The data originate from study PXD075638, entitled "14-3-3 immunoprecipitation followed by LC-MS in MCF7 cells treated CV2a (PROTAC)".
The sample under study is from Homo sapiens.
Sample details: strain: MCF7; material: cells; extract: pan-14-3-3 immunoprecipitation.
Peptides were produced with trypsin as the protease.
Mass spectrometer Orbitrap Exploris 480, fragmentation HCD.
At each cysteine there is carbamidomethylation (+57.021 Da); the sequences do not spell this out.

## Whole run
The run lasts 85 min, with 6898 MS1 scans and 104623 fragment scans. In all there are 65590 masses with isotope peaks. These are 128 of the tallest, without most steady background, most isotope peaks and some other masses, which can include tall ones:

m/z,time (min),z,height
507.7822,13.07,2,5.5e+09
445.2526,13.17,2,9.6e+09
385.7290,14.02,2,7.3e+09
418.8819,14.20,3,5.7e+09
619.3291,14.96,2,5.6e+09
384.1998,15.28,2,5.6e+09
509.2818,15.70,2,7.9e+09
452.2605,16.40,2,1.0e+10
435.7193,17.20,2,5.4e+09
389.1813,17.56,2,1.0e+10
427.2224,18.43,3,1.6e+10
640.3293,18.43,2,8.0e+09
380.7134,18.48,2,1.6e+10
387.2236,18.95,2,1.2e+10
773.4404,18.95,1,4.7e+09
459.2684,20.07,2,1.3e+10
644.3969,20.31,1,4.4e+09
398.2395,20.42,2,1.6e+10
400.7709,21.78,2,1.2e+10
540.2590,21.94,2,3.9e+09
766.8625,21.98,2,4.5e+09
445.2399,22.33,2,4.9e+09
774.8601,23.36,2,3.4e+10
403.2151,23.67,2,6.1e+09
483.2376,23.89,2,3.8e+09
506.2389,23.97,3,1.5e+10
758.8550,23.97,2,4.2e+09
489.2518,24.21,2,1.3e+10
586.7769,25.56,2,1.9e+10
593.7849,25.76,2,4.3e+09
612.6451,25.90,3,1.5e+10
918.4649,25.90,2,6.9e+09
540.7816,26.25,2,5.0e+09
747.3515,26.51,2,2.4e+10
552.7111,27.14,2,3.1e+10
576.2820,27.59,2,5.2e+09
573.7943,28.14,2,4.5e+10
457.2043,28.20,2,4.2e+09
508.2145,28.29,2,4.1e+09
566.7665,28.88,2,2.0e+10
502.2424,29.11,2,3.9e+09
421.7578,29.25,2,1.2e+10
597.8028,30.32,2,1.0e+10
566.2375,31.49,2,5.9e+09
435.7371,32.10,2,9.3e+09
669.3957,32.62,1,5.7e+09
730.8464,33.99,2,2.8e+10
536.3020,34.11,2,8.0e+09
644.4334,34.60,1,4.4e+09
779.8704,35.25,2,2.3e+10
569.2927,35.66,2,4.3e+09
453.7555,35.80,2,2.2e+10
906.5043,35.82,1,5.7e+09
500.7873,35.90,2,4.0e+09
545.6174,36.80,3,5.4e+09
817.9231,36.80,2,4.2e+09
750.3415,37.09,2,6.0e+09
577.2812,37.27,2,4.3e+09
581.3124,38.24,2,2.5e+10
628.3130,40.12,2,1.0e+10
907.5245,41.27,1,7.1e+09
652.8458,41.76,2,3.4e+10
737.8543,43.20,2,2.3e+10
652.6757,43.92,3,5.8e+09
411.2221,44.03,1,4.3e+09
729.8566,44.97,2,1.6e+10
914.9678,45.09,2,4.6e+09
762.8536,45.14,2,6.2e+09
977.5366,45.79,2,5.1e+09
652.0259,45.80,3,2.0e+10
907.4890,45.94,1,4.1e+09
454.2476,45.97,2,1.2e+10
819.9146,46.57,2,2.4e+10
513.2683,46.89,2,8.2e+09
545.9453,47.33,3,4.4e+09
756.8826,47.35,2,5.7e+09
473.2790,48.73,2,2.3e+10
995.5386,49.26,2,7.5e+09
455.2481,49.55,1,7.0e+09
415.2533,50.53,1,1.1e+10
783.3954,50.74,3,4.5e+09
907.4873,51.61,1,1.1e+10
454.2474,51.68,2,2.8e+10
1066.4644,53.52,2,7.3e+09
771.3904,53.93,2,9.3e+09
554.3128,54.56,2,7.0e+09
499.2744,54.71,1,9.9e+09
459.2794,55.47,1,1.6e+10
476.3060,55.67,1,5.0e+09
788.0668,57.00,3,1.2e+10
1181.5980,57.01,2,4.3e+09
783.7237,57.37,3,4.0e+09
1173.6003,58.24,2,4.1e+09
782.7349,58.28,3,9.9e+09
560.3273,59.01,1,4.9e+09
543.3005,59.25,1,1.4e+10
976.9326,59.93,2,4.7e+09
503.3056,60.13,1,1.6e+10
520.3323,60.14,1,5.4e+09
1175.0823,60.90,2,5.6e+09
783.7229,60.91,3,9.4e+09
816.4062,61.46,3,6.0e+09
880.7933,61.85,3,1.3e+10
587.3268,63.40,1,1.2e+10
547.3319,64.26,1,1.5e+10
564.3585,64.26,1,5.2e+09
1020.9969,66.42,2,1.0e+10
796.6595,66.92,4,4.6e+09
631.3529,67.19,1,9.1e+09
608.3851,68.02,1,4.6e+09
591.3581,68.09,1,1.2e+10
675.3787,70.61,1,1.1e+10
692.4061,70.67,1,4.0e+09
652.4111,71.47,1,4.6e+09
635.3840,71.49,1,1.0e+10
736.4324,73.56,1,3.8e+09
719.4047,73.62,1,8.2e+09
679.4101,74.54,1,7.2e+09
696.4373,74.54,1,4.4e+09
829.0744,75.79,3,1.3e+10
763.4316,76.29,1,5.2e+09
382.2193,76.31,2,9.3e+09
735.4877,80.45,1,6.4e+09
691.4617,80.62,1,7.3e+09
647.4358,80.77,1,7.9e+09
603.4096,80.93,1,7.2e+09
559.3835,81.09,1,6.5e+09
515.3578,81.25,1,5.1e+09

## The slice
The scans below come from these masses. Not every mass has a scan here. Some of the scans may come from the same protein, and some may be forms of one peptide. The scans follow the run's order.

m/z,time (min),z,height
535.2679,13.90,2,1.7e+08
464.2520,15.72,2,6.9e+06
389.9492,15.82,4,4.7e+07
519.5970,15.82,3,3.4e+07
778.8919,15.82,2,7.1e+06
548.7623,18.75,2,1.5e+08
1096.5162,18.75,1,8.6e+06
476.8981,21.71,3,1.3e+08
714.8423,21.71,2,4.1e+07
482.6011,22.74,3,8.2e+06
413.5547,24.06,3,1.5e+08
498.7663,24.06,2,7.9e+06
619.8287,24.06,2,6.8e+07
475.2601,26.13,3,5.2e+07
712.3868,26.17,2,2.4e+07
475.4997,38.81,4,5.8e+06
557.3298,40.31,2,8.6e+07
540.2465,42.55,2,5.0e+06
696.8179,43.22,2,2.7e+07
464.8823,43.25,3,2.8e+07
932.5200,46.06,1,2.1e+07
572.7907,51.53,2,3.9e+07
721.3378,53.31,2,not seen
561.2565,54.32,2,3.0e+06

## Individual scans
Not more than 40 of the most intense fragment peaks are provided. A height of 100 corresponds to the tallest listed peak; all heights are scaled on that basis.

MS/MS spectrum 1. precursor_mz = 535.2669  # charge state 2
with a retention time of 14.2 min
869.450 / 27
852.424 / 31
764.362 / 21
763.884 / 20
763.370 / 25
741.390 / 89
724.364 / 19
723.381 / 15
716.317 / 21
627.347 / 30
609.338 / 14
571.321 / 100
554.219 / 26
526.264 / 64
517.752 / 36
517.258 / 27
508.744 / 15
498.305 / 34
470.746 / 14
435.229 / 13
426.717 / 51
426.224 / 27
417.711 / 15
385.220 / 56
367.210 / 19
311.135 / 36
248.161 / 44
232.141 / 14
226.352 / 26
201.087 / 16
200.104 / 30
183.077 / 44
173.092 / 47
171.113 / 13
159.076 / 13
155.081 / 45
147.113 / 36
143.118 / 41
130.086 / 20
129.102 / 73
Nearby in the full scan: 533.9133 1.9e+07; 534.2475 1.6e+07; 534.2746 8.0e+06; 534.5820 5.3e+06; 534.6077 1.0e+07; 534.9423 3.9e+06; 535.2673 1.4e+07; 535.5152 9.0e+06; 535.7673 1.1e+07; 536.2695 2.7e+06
Fragment annotation: 147.11 -> y1 +K, 248.16 -> y2 +T, 385.22 -> y3 +H, 498.31 -> y4 +I, 627.35 -> y5 +E, 741.39 -> y6 +N, 869.45 -> y7 +Q, 435.23 -> y7++, 470.75 -> y8++ +A, 201.09 -> b2 +EA, 129.10 -> y1-H2O, 130.09 -> y1-NH3, 367.21 -> y3-H2O, 609.34 -> y5-H2O, 723.38 -> y6-H2O, 724.36 -> y6-NH3, 852.42 -> y7-NH3, 426.22 -> y7-H2O++, 426.72 -> y7-NH3++, 183.08 -> b2-H2O, 311.14 -> b3-H2O, 554.22 -> b5-H2O, 173.09 -> a2, 526.26 -> prec-H2O++, 200.10 -> int. AQ
Likeliest peptide: EAQNEIHTK
Estimated probability: 99%
Protein: Unconventional myosin-Vc (MYO5C, Q9NQX4)

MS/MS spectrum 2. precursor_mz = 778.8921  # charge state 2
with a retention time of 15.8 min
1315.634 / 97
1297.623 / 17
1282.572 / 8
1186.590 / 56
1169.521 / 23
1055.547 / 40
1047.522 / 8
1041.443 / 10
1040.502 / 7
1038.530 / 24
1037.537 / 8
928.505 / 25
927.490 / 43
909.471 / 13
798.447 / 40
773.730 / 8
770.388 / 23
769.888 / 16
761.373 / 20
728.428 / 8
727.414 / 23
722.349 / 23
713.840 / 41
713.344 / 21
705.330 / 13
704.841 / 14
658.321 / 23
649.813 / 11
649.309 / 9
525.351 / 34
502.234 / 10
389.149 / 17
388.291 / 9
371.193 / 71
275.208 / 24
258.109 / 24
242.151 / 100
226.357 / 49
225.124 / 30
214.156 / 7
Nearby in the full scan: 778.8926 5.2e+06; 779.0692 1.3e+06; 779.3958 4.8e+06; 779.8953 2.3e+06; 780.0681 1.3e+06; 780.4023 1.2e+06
Fragment annotation: 275.21 -> y2 +KK, 388.29 -> y3 +L, 525.35 -> y4 +H, 727.41 -> y6 +SD, 798.45 -> y7 +A, 927.49 -> y8 +E, 1055.55 -> y9 +Q, 1186.59 -> y10 +M, 1315.63 -> y11 +E, 658.32 -> y11++, 722.35 -> y12++ +Q, 242.15 -> b2 +IQ, 371.19 -> b3 +E, 502.23 -> b4 +M, 1282.57 -> b11, 1037.54 -> y9-H2O, 1038.53 -> y9-NH3, 1297.62 -> y11-H2O, 649.31 -> y11-H2O++, 713.34 -> y12-H2O++, 713.84 -> y12-NH3++, 225.12 -> b2-NH3, 214.16 -> a2, 769.89 -> prec-H2O++, 258.11 -> int. QE, 389.15 -> int. QEM, 649.81 -> y11-H2O++ 13C, 770.39 -> prec-H2O++ 13C
Likeliest peptide: IQEMQEASDHLKK
Estimated probability: 99%
Protein: Unconventional myosin-Vc (MYO5C, Q9NQX4)

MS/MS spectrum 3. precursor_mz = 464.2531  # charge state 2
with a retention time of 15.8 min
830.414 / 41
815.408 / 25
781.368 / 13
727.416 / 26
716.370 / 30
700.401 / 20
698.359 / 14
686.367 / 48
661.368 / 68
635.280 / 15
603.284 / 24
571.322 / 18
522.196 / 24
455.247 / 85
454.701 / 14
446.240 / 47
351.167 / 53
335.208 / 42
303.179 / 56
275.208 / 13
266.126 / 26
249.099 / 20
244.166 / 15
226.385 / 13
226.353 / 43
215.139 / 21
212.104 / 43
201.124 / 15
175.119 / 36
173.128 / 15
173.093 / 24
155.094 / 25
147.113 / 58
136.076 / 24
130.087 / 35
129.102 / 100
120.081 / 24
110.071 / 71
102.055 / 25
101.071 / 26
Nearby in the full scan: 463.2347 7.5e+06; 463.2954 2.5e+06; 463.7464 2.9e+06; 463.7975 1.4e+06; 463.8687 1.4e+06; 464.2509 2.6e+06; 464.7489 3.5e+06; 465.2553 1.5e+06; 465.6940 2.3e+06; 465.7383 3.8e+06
Fragment annotation: 147.11 -> y1 +K, 275.21 -> y2 +K, 727.42 -> y6, 781.37 -> b7, 129.10 -> y1-H2O, 130.09 -> y1-NH3, 522.20 -> b5-H2O, 635.28 -> b6-H2O, 102.06 -> a1, 173.09 -> a2, 455.25 -> prec-H2O++, 110.07 -> Imm-H
Likeliest peptide: EASDHLKK
Estimated probability: 45%
Protein: Unconventional myosin-Vc (MYO5C, Q9NQX4), if the peptide is right

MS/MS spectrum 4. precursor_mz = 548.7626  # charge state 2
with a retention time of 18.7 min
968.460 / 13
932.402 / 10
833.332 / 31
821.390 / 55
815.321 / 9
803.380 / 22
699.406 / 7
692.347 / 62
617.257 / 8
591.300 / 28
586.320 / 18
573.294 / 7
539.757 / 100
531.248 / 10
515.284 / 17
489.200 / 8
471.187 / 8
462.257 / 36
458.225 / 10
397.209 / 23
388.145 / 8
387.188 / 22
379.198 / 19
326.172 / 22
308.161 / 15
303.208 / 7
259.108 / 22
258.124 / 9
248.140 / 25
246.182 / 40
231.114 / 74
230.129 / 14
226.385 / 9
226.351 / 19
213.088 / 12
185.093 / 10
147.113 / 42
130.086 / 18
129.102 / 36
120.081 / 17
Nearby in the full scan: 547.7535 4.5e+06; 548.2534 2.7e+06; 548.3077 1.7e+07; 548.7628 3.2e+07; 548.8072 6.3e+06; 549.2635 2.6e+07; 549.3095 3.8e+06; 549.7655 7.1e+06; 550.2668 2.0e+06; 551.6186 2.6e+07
Fragment annotation: 147.11 -> y1 +K, 246.18 -> y2 +V, 462.26 -> y4 +SE, 591.30 -> y5 +E, 692.35 -> y6 +T, 821.39 -> y7 +E, 968.46 -> y8 +F, 129.10 -> y1-H2O, 130.09 -> y1-NH3, 573.29 -> y5-H2O, 803.38 -> y7-H2O, 258.12 -> b2-H2O, 259.11 -> b2-NH3, 489.20 -> b4-NH3, 617.26 -> b5-H2O, 833.33 -> b7-H2O, 932.40 -> b8-H2O, 248.14 -> a2, 539.76 -> prec-H2O++, 120.08 -> Imm-F
Likeliest peptide: QFETESEVK
Estimated probability: 99%
Protein: Unconventional myosin-Vc (MYO5C, Q9NQX4)

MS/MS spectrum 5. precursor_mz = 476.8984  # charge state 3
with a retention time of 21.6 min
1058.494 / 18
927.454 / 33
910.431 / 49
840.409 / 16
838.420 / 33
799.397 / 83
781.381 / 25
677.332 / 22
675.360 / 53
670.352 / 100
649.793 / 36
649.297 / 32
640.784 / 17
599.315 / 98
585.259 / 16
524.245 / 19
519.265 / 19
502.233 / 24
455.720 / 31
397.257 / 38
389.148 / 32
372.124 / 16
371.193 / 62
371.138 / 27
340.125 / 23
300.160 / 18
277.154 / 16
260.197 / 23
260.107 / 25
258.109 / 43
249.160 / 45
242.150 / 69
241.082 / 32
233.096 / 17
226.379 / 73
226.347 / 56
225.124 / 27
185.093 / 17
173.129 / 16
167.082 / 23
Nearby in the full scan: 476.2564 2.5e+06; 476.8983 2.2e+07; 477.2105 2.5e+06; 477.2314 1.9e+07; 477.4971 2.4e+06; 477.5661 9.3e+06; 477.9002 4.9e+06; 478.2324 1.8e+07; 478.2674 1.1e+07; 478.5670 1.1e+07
Compared with scan 2, this peptide measures about 128.10 Da lighter. Recurring here: scan 2's b2, b3 and b4. Moved by the same mass: that scan's y3 to 260.20 (y2 here), y4 to 397.26 (y3 here), y6 to 599.32 (y5 here), y7 to 670.35 (y6 here), y8 to 799.40 (y7 here).
Fragment annotation: 260.20 -> y2 +LK, 397.26 -> y3 +H, 599.32 -> y5 +SD, 300.16 -> y5++, 670.35 -> y6 +A, 799.40 -> y7 +E, 927.45 -> y8 +Q, 1058.49 -> y9 +M, 242.15 -> b2 +IQ, 371.19 -> b3 +E, 502.23 -> b4 +M, 781.38 -> y7-H2O, 910.43 -> y8-NH3, 455.72 -> y8-NH3++, 649.30 -> y11-H2O++, 649.79 -> y11-NH3++, 225.12 -> b2-NH3, 258.11 -> int. QE, 260.11 -> int. MQ, 340.13 -> int. SDH, 371.14 -> int. QEM-H2O, 389.15 -> int. QEM
Likeliest peptide: IQEMQEASDHLK
Estimated probability: 99%
Protein: Unconventional myosin-Vc (MYO5C, Q9NQX4)

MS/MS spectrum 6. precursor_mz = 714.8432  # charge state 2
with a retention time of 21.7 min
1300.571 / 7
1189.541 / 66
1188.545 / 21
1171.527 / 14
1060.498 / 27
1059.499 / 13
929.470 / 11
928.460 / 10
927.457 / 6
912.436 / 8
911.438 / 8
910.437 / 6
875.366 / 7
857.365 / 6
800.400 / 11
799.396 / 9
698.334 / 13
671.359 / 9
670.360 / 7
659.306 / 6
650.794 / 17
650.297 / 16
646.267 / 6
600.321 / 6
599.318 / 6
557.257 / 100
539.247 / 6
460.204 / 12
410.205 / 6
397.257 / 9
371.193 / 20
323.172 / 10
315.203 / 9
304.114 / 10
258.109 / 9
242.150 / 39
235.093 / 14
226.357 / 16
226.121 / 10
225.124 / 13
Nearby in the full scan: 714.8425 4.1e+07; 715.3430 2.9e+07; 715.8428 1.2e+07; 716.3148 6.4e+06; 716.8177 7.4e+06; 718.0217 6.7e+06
Same neutral mass as scan 5, in a different charge state and at about the same time. The peaks in common include scan 5's b2, b3, y3, y5, y6, y7 and y8.
Fragment annotation: 397.26 -> y3 +HLK, 599.32 -> y5 +SD, 670.36 -> y6 +A, 799.40 -> y7 +E, 927.46 -> y8 +Q, 242.15 -> b2 +IQ, 371.19 -> b3 +E, 910.44 -> y8-NH3, 225.12 -> b2-NH3
Likeliest peptide: IQEMQEASDHLK
Estimated probability: 99%
Protein: Unconventional myosin-Vc (MYO5C, Q9NQX4)

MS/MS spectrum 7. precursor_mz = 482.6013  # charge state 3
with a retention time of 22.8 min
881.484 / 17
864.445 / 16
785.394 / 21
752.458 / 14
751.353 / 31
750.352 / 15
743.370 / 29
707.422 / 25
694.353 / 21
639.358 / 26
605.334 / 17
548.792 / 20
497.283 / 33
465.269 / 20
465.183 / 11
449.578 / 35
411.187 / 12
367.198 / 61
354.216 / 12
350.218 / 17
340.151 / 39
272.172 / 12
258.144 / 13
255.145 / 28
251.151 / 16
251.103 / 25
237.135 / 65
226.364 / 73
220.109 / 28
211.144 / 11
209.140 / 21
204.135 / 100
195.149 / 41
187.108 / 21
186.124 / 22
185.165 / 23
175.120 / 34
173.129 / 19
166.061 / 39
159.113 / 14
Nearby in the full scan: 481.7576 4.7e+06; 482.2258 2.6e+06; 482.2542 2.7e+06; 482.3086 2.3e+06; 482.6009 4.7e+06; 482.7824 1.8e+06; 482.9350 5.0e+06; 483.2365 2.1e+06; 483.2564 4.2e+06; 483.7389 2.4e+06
Fragment annotation: 639.36 -> y5, 881.48 -> y7 +EI, 548.79 -> y9++ +SQ, 605.33 -> y10++ +L, 449.58 -> y11+++ +H, 237.14 -> b2 +VH, 350.22 -> b3 +L, 694.35 -> b6 +SQE, 258.14 -> y2-NH3, 209.14 -> a2
Likeliest peptide: VHLSQEINHLQK
Estimated probability: 90%
Protein: Unconventional myosin-Vc (MYO5C, Q9NQX4)

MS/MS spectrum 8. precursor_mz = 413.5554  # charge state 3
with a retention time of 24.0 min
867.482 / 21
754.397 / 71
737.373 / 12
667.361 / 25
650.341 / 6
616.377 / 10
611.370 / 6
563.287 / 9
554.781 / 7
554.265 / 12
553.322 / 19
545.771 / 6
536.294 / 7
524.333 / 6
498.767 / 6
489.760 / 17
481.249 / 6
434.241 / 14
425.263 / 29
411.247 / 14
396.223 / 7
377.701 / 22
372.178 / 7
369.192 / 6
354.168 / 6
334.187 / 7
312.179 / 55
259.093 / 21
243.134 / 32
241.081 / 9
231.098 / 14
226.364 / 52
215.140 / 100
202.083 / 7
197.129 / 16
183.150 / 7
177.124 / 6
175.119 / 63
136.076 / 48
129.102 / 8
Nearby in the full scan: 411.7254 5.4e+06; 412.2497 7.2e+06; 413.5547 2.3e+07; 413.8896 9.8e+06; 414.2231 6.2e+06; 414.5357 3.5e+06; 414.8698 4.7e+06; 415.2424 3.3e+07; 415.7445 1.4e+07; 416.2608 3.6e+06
Fragment annotation: 175.12 -> y1 +R, 312.18 -> y2 +H, 425.26 -> y3 +L, 553.32 -> y4 +Q, 667.36 -> y5 +N, 334.19 -> y5++, 754.40 -> y6 +S, 377.70 -> y6++, 867.48 -> y7 +L, 434.24 -> y7++, 498.77 -> y8++ +E, 563.29 -> y9++ +E, 243.13 -> b2 +LE, 372.18 -> b3 +E, 536.29 -> y4-NH3, 650.34 -> y5-NH3, 737.37 -> y6-NH3, 369.19 -> y6-NH3++, 489.76 -> y8-H2O++, 354.17 -> b3-H2O, 215.14 -> a2, 202.08 -> int. SN, 231.10 -> int. EE-CO, 241.08 -> int. EE-H2O, 259.09 -> int. EE
Likeliest peptide: LEELSNQLHR
Estimated probability: 99%
Protein: Unconventional myosin-Vc (MYO5C, Q9NQX4)

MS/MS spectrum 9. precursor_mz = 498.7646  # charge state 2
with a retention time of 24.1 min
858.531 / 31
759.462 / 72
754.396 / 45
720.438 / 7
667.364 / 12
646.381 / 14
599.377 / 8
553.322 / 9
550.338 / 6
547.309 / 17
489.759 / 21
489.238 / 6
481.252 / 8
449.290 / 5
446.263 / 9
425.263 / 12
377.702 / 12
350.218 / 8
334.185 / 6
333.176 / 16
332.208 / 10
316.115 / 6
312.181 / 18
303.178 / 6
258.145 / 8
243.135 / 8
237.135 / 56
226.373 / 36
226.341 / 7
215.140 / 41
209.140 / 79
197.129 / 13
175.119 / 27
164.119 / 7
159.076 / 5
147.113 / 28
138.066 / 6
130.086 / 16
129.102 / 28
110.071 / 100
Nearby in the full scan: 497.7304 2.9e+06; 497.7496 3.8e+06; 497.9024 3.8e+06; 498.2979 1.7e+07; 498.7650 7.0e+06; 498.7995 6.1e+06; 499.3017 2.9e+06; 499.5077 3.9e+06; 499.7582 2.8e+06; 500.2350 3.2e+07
Compared with scan 8, the neutral mass is about 242.13 Da lighter. The two peak together, so the shorter may have broken off the longer in the ion source. The peaks in common include scan 8's y1, y2, y3, y4, y5, y5++, y6 and y6++.
Fragment annotation: 175.12 -> y1 +R, 312.18 -> y2 +H, 425.26 -> y3 +L, 553.32 -> y4 +Q, 667.36 -> y5 +N, 334.19 -> y5++, 754.40 -> y6 +S, 377.70 -> y6++, 243.14 -> b2 +EL, 215.14 -> a2, 489.76 -> prec-H2O++, 110.07 -> Imm-H
Likeliest peptide: ELSNQLHR
Estimated probability: 99%
Protein: Unconventional myosin-Vc (MYO5C, Q9NQX4)

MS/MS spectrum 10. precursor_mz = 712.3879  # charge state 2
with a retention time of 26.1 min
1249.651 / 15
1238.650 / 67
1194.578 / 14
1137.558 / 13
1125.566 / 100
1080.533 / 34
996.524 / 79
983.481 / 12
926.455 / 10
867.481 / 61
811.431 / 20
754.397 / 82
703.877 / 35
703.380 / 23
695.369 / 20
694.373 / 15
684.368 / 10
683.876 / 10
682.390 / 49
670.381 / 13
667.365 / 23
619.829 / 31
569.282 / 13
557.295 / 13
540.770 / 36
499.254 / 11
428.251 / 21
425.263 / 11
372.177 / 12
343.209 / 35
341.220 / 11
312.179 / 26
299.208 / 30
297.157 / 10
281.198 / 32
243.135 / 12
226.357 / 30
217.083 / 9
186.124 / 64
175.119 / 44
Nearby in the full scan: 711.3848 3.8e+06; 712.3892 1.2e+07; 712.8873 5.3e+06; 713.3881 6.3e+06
Relative to scan 8, this peptide measures about 185.12 Da heavier. Recurring here: that scan's y1, y2, y3, y5, y6 and y7. Shifted by that mass: that scan's b2 to 428.25 (b4 here), b3 to 557.30 (b5 here).
Fragment annotation: 175.12 -> y1 +R, 312.18 -> y2 +H, 425.26 -> y3 +L, 667.37 -> y5 +NQ, 754.40 -> y6 +S, 867.48 -> y7 +L, 996.52 -> y8 +E, 1125.57 -> y9 +E, 1238.65 -> y10 +L, 619.83 -> y10++, 683.88 -> y11++ +K, 186.12 -> b2 +GK, 299.21 -> b3 +L, 428.25 -> b4 +E, 557.30 -> b5 +E, 670.38 -> b6 +L, 1249.65 -> b11, 281.20 -> b3-H2O, 703.38 -> prec-H2O++, 703.88 -> prec-NH3++, 243.14 -> int. LE, 372.18 -> int. LEE
Likeliest peptide: GKLEELSNQLHR
Estimated probability: 99%
Protein: Unconventional myosin-Vc (MYO5C, Q9NQX4)

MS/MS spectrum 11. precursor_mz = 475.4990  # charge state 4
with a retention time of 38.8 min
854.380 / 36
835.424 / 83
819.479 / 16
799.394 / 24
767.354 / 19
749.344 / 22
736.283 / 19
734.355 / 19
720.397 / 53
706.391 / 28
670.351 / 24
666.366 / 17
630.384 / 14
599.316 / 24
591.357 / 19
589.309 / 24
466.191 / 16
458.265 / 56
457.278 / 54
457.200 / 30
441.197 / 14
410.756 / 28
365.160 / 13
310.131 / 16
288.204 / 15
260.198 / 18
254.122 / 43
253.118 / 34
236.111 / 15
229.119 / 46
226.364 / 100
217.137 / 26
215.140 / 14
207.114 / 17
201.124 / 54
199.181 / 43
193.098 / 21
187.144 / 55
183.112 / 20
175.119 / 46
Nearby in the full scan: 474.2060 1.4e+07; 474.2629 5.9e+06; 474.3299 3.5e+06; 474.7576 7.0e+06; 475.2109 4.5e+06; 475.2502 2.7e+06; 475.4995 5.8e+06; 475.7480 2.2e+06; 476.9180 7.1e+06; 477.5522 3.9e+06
Fragment annotation: 260.20 -> y2 +LK, 599.32 -> y5 +SDH, 670.35 -> y6 +A, 799.39 -> y7 +E, 199.18 -> a2
Likeliest peptide: LIDKIQEMQEASDHLK isolated at M+1
Estimated probability: 85%
Protein: Unconventional myosin-Vc (MYO5C, Q9NQX4)

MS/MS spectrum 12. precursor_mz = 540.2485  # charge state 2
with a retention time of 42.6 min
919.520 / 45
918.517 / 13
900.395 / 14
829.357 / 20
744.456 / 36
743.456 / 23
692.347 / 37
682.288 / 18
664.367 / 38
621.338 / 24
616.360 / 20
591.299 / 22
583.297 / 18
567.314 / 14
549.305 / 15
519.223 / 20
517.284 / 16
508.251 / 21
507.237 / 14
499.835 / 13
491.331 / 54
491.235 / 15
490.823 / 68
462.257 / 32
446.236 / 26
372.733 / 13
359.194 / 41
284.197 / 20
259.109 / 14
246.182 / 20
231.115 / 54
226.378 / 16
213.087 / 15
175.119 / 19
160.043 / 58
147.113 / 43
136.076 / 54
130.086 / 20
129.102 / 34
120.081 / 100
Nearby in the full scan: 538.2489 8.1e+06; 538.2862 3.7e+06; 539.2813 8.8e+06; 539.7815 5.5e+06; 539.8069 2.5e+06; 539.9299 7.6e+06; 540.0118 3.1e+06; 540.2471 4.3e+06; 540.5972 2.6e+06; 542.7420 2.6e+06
Relative to scan 4, the neutral mass is about 17.03 Da lighter. Recurring here: that scan's y1, y2, y4, y5 and y6.
Fragment annotation: 147.11 -> y1 +K, 246.18 -> y2 +V, 462.26 -> y4 +SE, 591.30 -> y5 +E, 692.35 -> y6 +T, 259.11 -> b2 +[-17.0265]-QF, 129.10 -> y1-H2O, 130.09 -> y1-NH3, 231.12 -> a2, 120.08 -> Imm-F
Likeliest peptide: [-17.0265]-QFETESEVK
Estimated probability: 99%
Protein: Unconventional myosin-Vc (MYO5C, Q9NQX4)
Likely co-fragmented peptide: QLHEIPAFYCPDK [z=3] - 359.19 -> y3, 508.25 -> b4, 519.22 -> y4, 621.34 -> b5, 682.29 -> y5, 829.36 -> y6, 900.40 -> y7

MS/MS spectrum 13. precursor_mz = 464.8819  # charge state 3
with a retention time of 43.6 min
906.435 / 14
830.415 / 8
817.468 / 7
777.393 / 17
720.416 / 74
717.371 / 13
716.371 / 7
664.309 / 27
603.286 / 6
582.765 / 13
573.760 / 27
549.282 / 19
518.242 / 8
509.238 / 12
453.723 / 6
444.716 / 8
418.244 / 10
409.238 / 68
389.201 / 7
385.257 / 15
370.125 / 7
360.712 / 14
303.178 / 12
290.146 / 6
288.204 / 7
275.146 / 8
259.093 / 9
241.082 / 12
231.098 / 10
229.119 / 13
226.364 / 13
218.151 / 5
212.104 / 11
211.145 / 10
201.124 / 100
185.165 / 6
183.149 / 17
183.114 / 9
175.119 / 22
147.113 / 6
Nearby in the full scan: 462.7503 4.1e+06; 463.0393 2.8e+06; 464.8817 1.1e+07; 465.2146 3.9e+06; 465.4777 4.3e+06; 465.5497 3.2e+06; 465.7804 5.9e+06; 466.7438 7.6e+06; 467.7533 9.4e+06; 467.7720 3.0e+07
Fragment annotation: 175.12 -> y1 +R, 290.15 -> y2 +D, 418.24 -> y3 +K, 549.28 -> y4 +M, 275.15 -> y4++, 664.31 -> y5 +D, 777.39 -> y6 +L, 389.20 -> y6++, 906.44 -> y7 +E, 453.72 -> y7++, 518.24 -> y8++ +E, 582.77 -> y9++ +E, 229.12 -> b2 +DL, 444.72 -> y7-H2O++, 509.24 -> y8-H2O++, 573.76 -> y9-H2O++, 201.12 -> a2, 231.10 -> int. EE-CO, 241.08 -> int. EE-H2O, 259.09 -> int. EE
Likeliest peptide: DLEEELDMKDR
Estimated probability: 99%
Protein: Unconventional myosin-Vc (MYO5C, Q9NQX4)

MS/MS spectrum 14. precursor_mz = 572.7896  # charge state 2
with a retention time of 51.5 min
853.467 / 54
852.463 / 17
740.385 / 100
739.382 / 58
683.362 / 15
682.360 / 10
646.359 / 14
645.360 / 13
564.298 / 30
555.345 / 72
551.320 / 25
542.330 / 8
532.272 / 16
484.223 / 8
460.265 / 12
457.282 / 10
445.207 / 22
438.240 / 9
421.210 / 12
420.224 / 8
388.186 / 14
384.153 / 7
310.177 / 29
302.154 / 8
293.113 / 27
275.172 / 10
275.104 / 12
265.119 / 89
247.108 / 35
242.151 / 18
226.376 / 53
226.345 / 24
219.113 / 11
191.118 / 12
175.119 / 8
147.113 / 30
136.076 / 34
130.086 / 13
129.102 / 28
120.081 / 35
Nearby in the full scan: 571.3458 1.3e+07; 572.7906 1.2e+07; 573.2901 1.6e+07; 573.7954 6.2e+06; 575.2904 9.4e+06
Fragment annotation: 147.11 -> y1 +K, 310.18 -> y2 +Y, 438.24 -> y3 +Q, 551.32 -> y4 +L, 682.36 -> y5 +M, 739.38 -> y6 +G, 852.46 -> y7 +L, 293.11 -> b2 +EY, 129.10 -> y1-H2O, 130.09 -> y1-NH3, 420.22 -> y3-H2O, 421.21 -> y3-NH3, 275.10 -> b2-H2O, 388.19 -> b3-H2O, 445.21 -> b4-H2O, 265.12 -> a2, 302.15 -> int. LGM, 136.08 -> Imm-Y
Likeliest peptide: EYLGMLQYK
Estimated probability: 99%
Protein: Unconventional myosin-Vc (MYO5C, Q9NQX4)

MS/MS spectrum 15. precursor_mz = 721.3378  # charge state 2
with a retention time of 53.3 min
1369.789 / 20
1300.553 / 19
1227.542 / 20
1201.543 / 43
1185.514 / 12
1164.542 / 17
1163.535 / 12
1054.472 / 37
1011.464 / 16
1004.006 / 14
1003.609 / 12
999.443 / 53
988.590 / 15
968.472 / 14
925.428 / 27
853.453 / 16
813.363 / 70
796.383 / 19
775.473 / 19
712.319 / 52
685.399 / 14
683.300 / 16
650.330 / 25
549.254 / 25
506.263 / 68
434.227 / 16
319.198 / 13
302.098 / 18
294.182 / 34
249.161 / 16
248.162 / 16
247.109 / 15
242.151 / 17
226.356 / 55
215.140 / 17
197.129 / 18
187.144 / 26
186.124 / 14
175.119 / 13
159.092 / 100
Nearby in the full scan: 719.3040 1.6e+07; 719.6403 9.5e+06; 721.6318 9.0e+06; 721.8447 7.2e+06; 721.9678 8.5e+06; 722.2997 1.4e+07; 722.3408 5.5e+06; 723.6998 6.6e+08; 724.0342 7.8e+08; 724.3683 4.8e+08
Fragment annotation: 294.18 -> y2 +FK, 506.26 -> y4 +PD, 1011.46 -> y8, 1227.54 -> y10 +SE, 215.14 -> b2 +LT, 1163.54 -> y10-CH4SO, 197.13 -> b2-H2O, 187.14 -> a2, 1164.54 -> y10-CH4SO 13C
Likeliest peptide: LTSENM[+15.9949]MIPDFK
Estimated probability: 50%
Lower-ranked matches: LTSENMM[+15.9949]IPDFK, probability 40%
Protein: Unconventional myosin-Vc (MYO5C, Q9NQX4)

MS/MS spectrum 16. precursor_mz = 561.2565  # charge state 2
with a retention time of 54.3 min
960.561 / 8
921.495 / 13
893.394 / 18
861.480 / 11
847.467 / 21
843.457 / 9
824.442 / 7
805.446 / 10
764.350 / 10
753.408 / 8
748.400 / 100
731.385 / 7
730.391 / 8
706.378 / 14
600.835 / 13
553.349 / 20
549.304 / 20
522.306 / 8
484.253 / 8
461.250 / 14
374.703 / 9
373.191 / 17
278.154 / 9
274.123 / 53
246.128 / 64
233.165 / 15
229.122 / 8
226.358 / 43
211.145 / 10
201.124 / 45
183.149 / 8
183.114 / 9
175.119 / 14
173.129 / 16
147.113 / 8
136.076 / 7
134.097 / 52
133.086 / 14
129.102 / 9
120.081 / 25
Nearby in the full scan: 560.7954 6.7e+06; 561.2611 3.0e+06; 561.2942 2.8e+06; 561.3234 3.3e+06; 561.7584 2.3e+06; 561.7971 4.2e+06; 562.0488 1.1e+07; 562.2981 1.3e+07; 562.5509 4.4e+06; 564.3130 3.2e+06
Relative to scan 13, this peptide measures about 271.13 Da lighter. Shared peaks include scan 13's b2. Shifted by that mass: that scan's y3 to 147.11 (y1 here), y4 to 278.15 (y2 here).
Fragment annotation: 147.11 -> y1 +K, 278.15 -> y2 +M, 764.35 -> y6, 893.39 -> y7 +E, 229.12 -> b2 +DL, 129.10 -> y1-H2O, 201.12 -> a2
Likeliest peptide: DLEEELDMK
Estimated probability: 90%
Protein: Unconventional myosin-Vc (MYO5C, Q9NQX4)

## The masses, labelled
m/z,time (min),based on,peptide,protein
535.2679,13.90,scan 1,EAQNEIHTK,MYO5C
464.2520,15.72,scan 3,EASDHLKK (only a guess),"MYO5C, if the peptide is right"
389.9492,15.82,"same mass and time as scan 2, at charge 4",IQEMQEASDHLKK,MYO5C
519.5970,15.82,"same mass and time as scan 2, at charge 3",IQEMQEASDHLKK,MYO5C
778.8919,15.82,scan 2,IQEMQEASDHLKK,MYO5C
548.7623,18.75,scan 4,QFETESEVK,MYO5C
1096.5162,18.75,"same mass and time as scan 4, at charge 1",QFETESEVK,MYO5C
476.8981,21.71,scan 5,IQEMQEASDHLK,MYO5C
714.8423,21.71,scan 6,IQEMQEASDHLK,MYO5C
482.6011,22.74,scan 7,VHLSQEINHLQK,MYO5C
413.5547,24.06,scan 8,LEELSNQLHR,MYO5C
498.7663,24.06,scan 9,ELSNQLHR,MYO5C
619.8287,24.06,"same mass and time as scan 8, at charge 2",LEELSNQLHR,MYO5C
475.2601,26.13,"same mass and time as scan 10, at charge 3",GKLEELSNQLHR,MYO5C
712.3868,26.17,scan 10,GKLEELSNQLHR,MYO5C
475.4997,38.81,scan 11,LIDKIQEMQEASDHLK isolated at M+1,MYO5C
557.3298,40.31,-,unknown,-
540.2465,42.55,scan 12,[-17.0265]-QFETESEVK,MYO5C
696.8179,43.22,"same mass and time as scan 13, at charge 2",DLEEELDMKDR,MYO5C
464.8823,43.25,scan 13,DLEEELDMKDR,MYO5C
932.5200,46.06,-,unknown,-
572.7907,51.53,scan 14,EYLGMLQYK,MYO5C
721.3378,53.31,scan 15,LTSENM[+15.9949]MIPDFK (site uncertain),MYO5C
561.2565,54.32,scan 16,DLEEELDMK,MYO5C

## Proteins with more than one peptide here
- Scans 1, 2, 4, 5, 6, 7, 8, 9, 10, 11, 12, 13, 14, 15 and 16: 13 peptides of Unconventional myosin-Vc (MYO5C, Q9NQX4). These scans cover residues 1174-1185, 1204-1215, 1241-1252, 1265-1273, 1278-1303, 1319-1329 and 1359-1367 of its 1742 residues. Scan 3 may belong here too.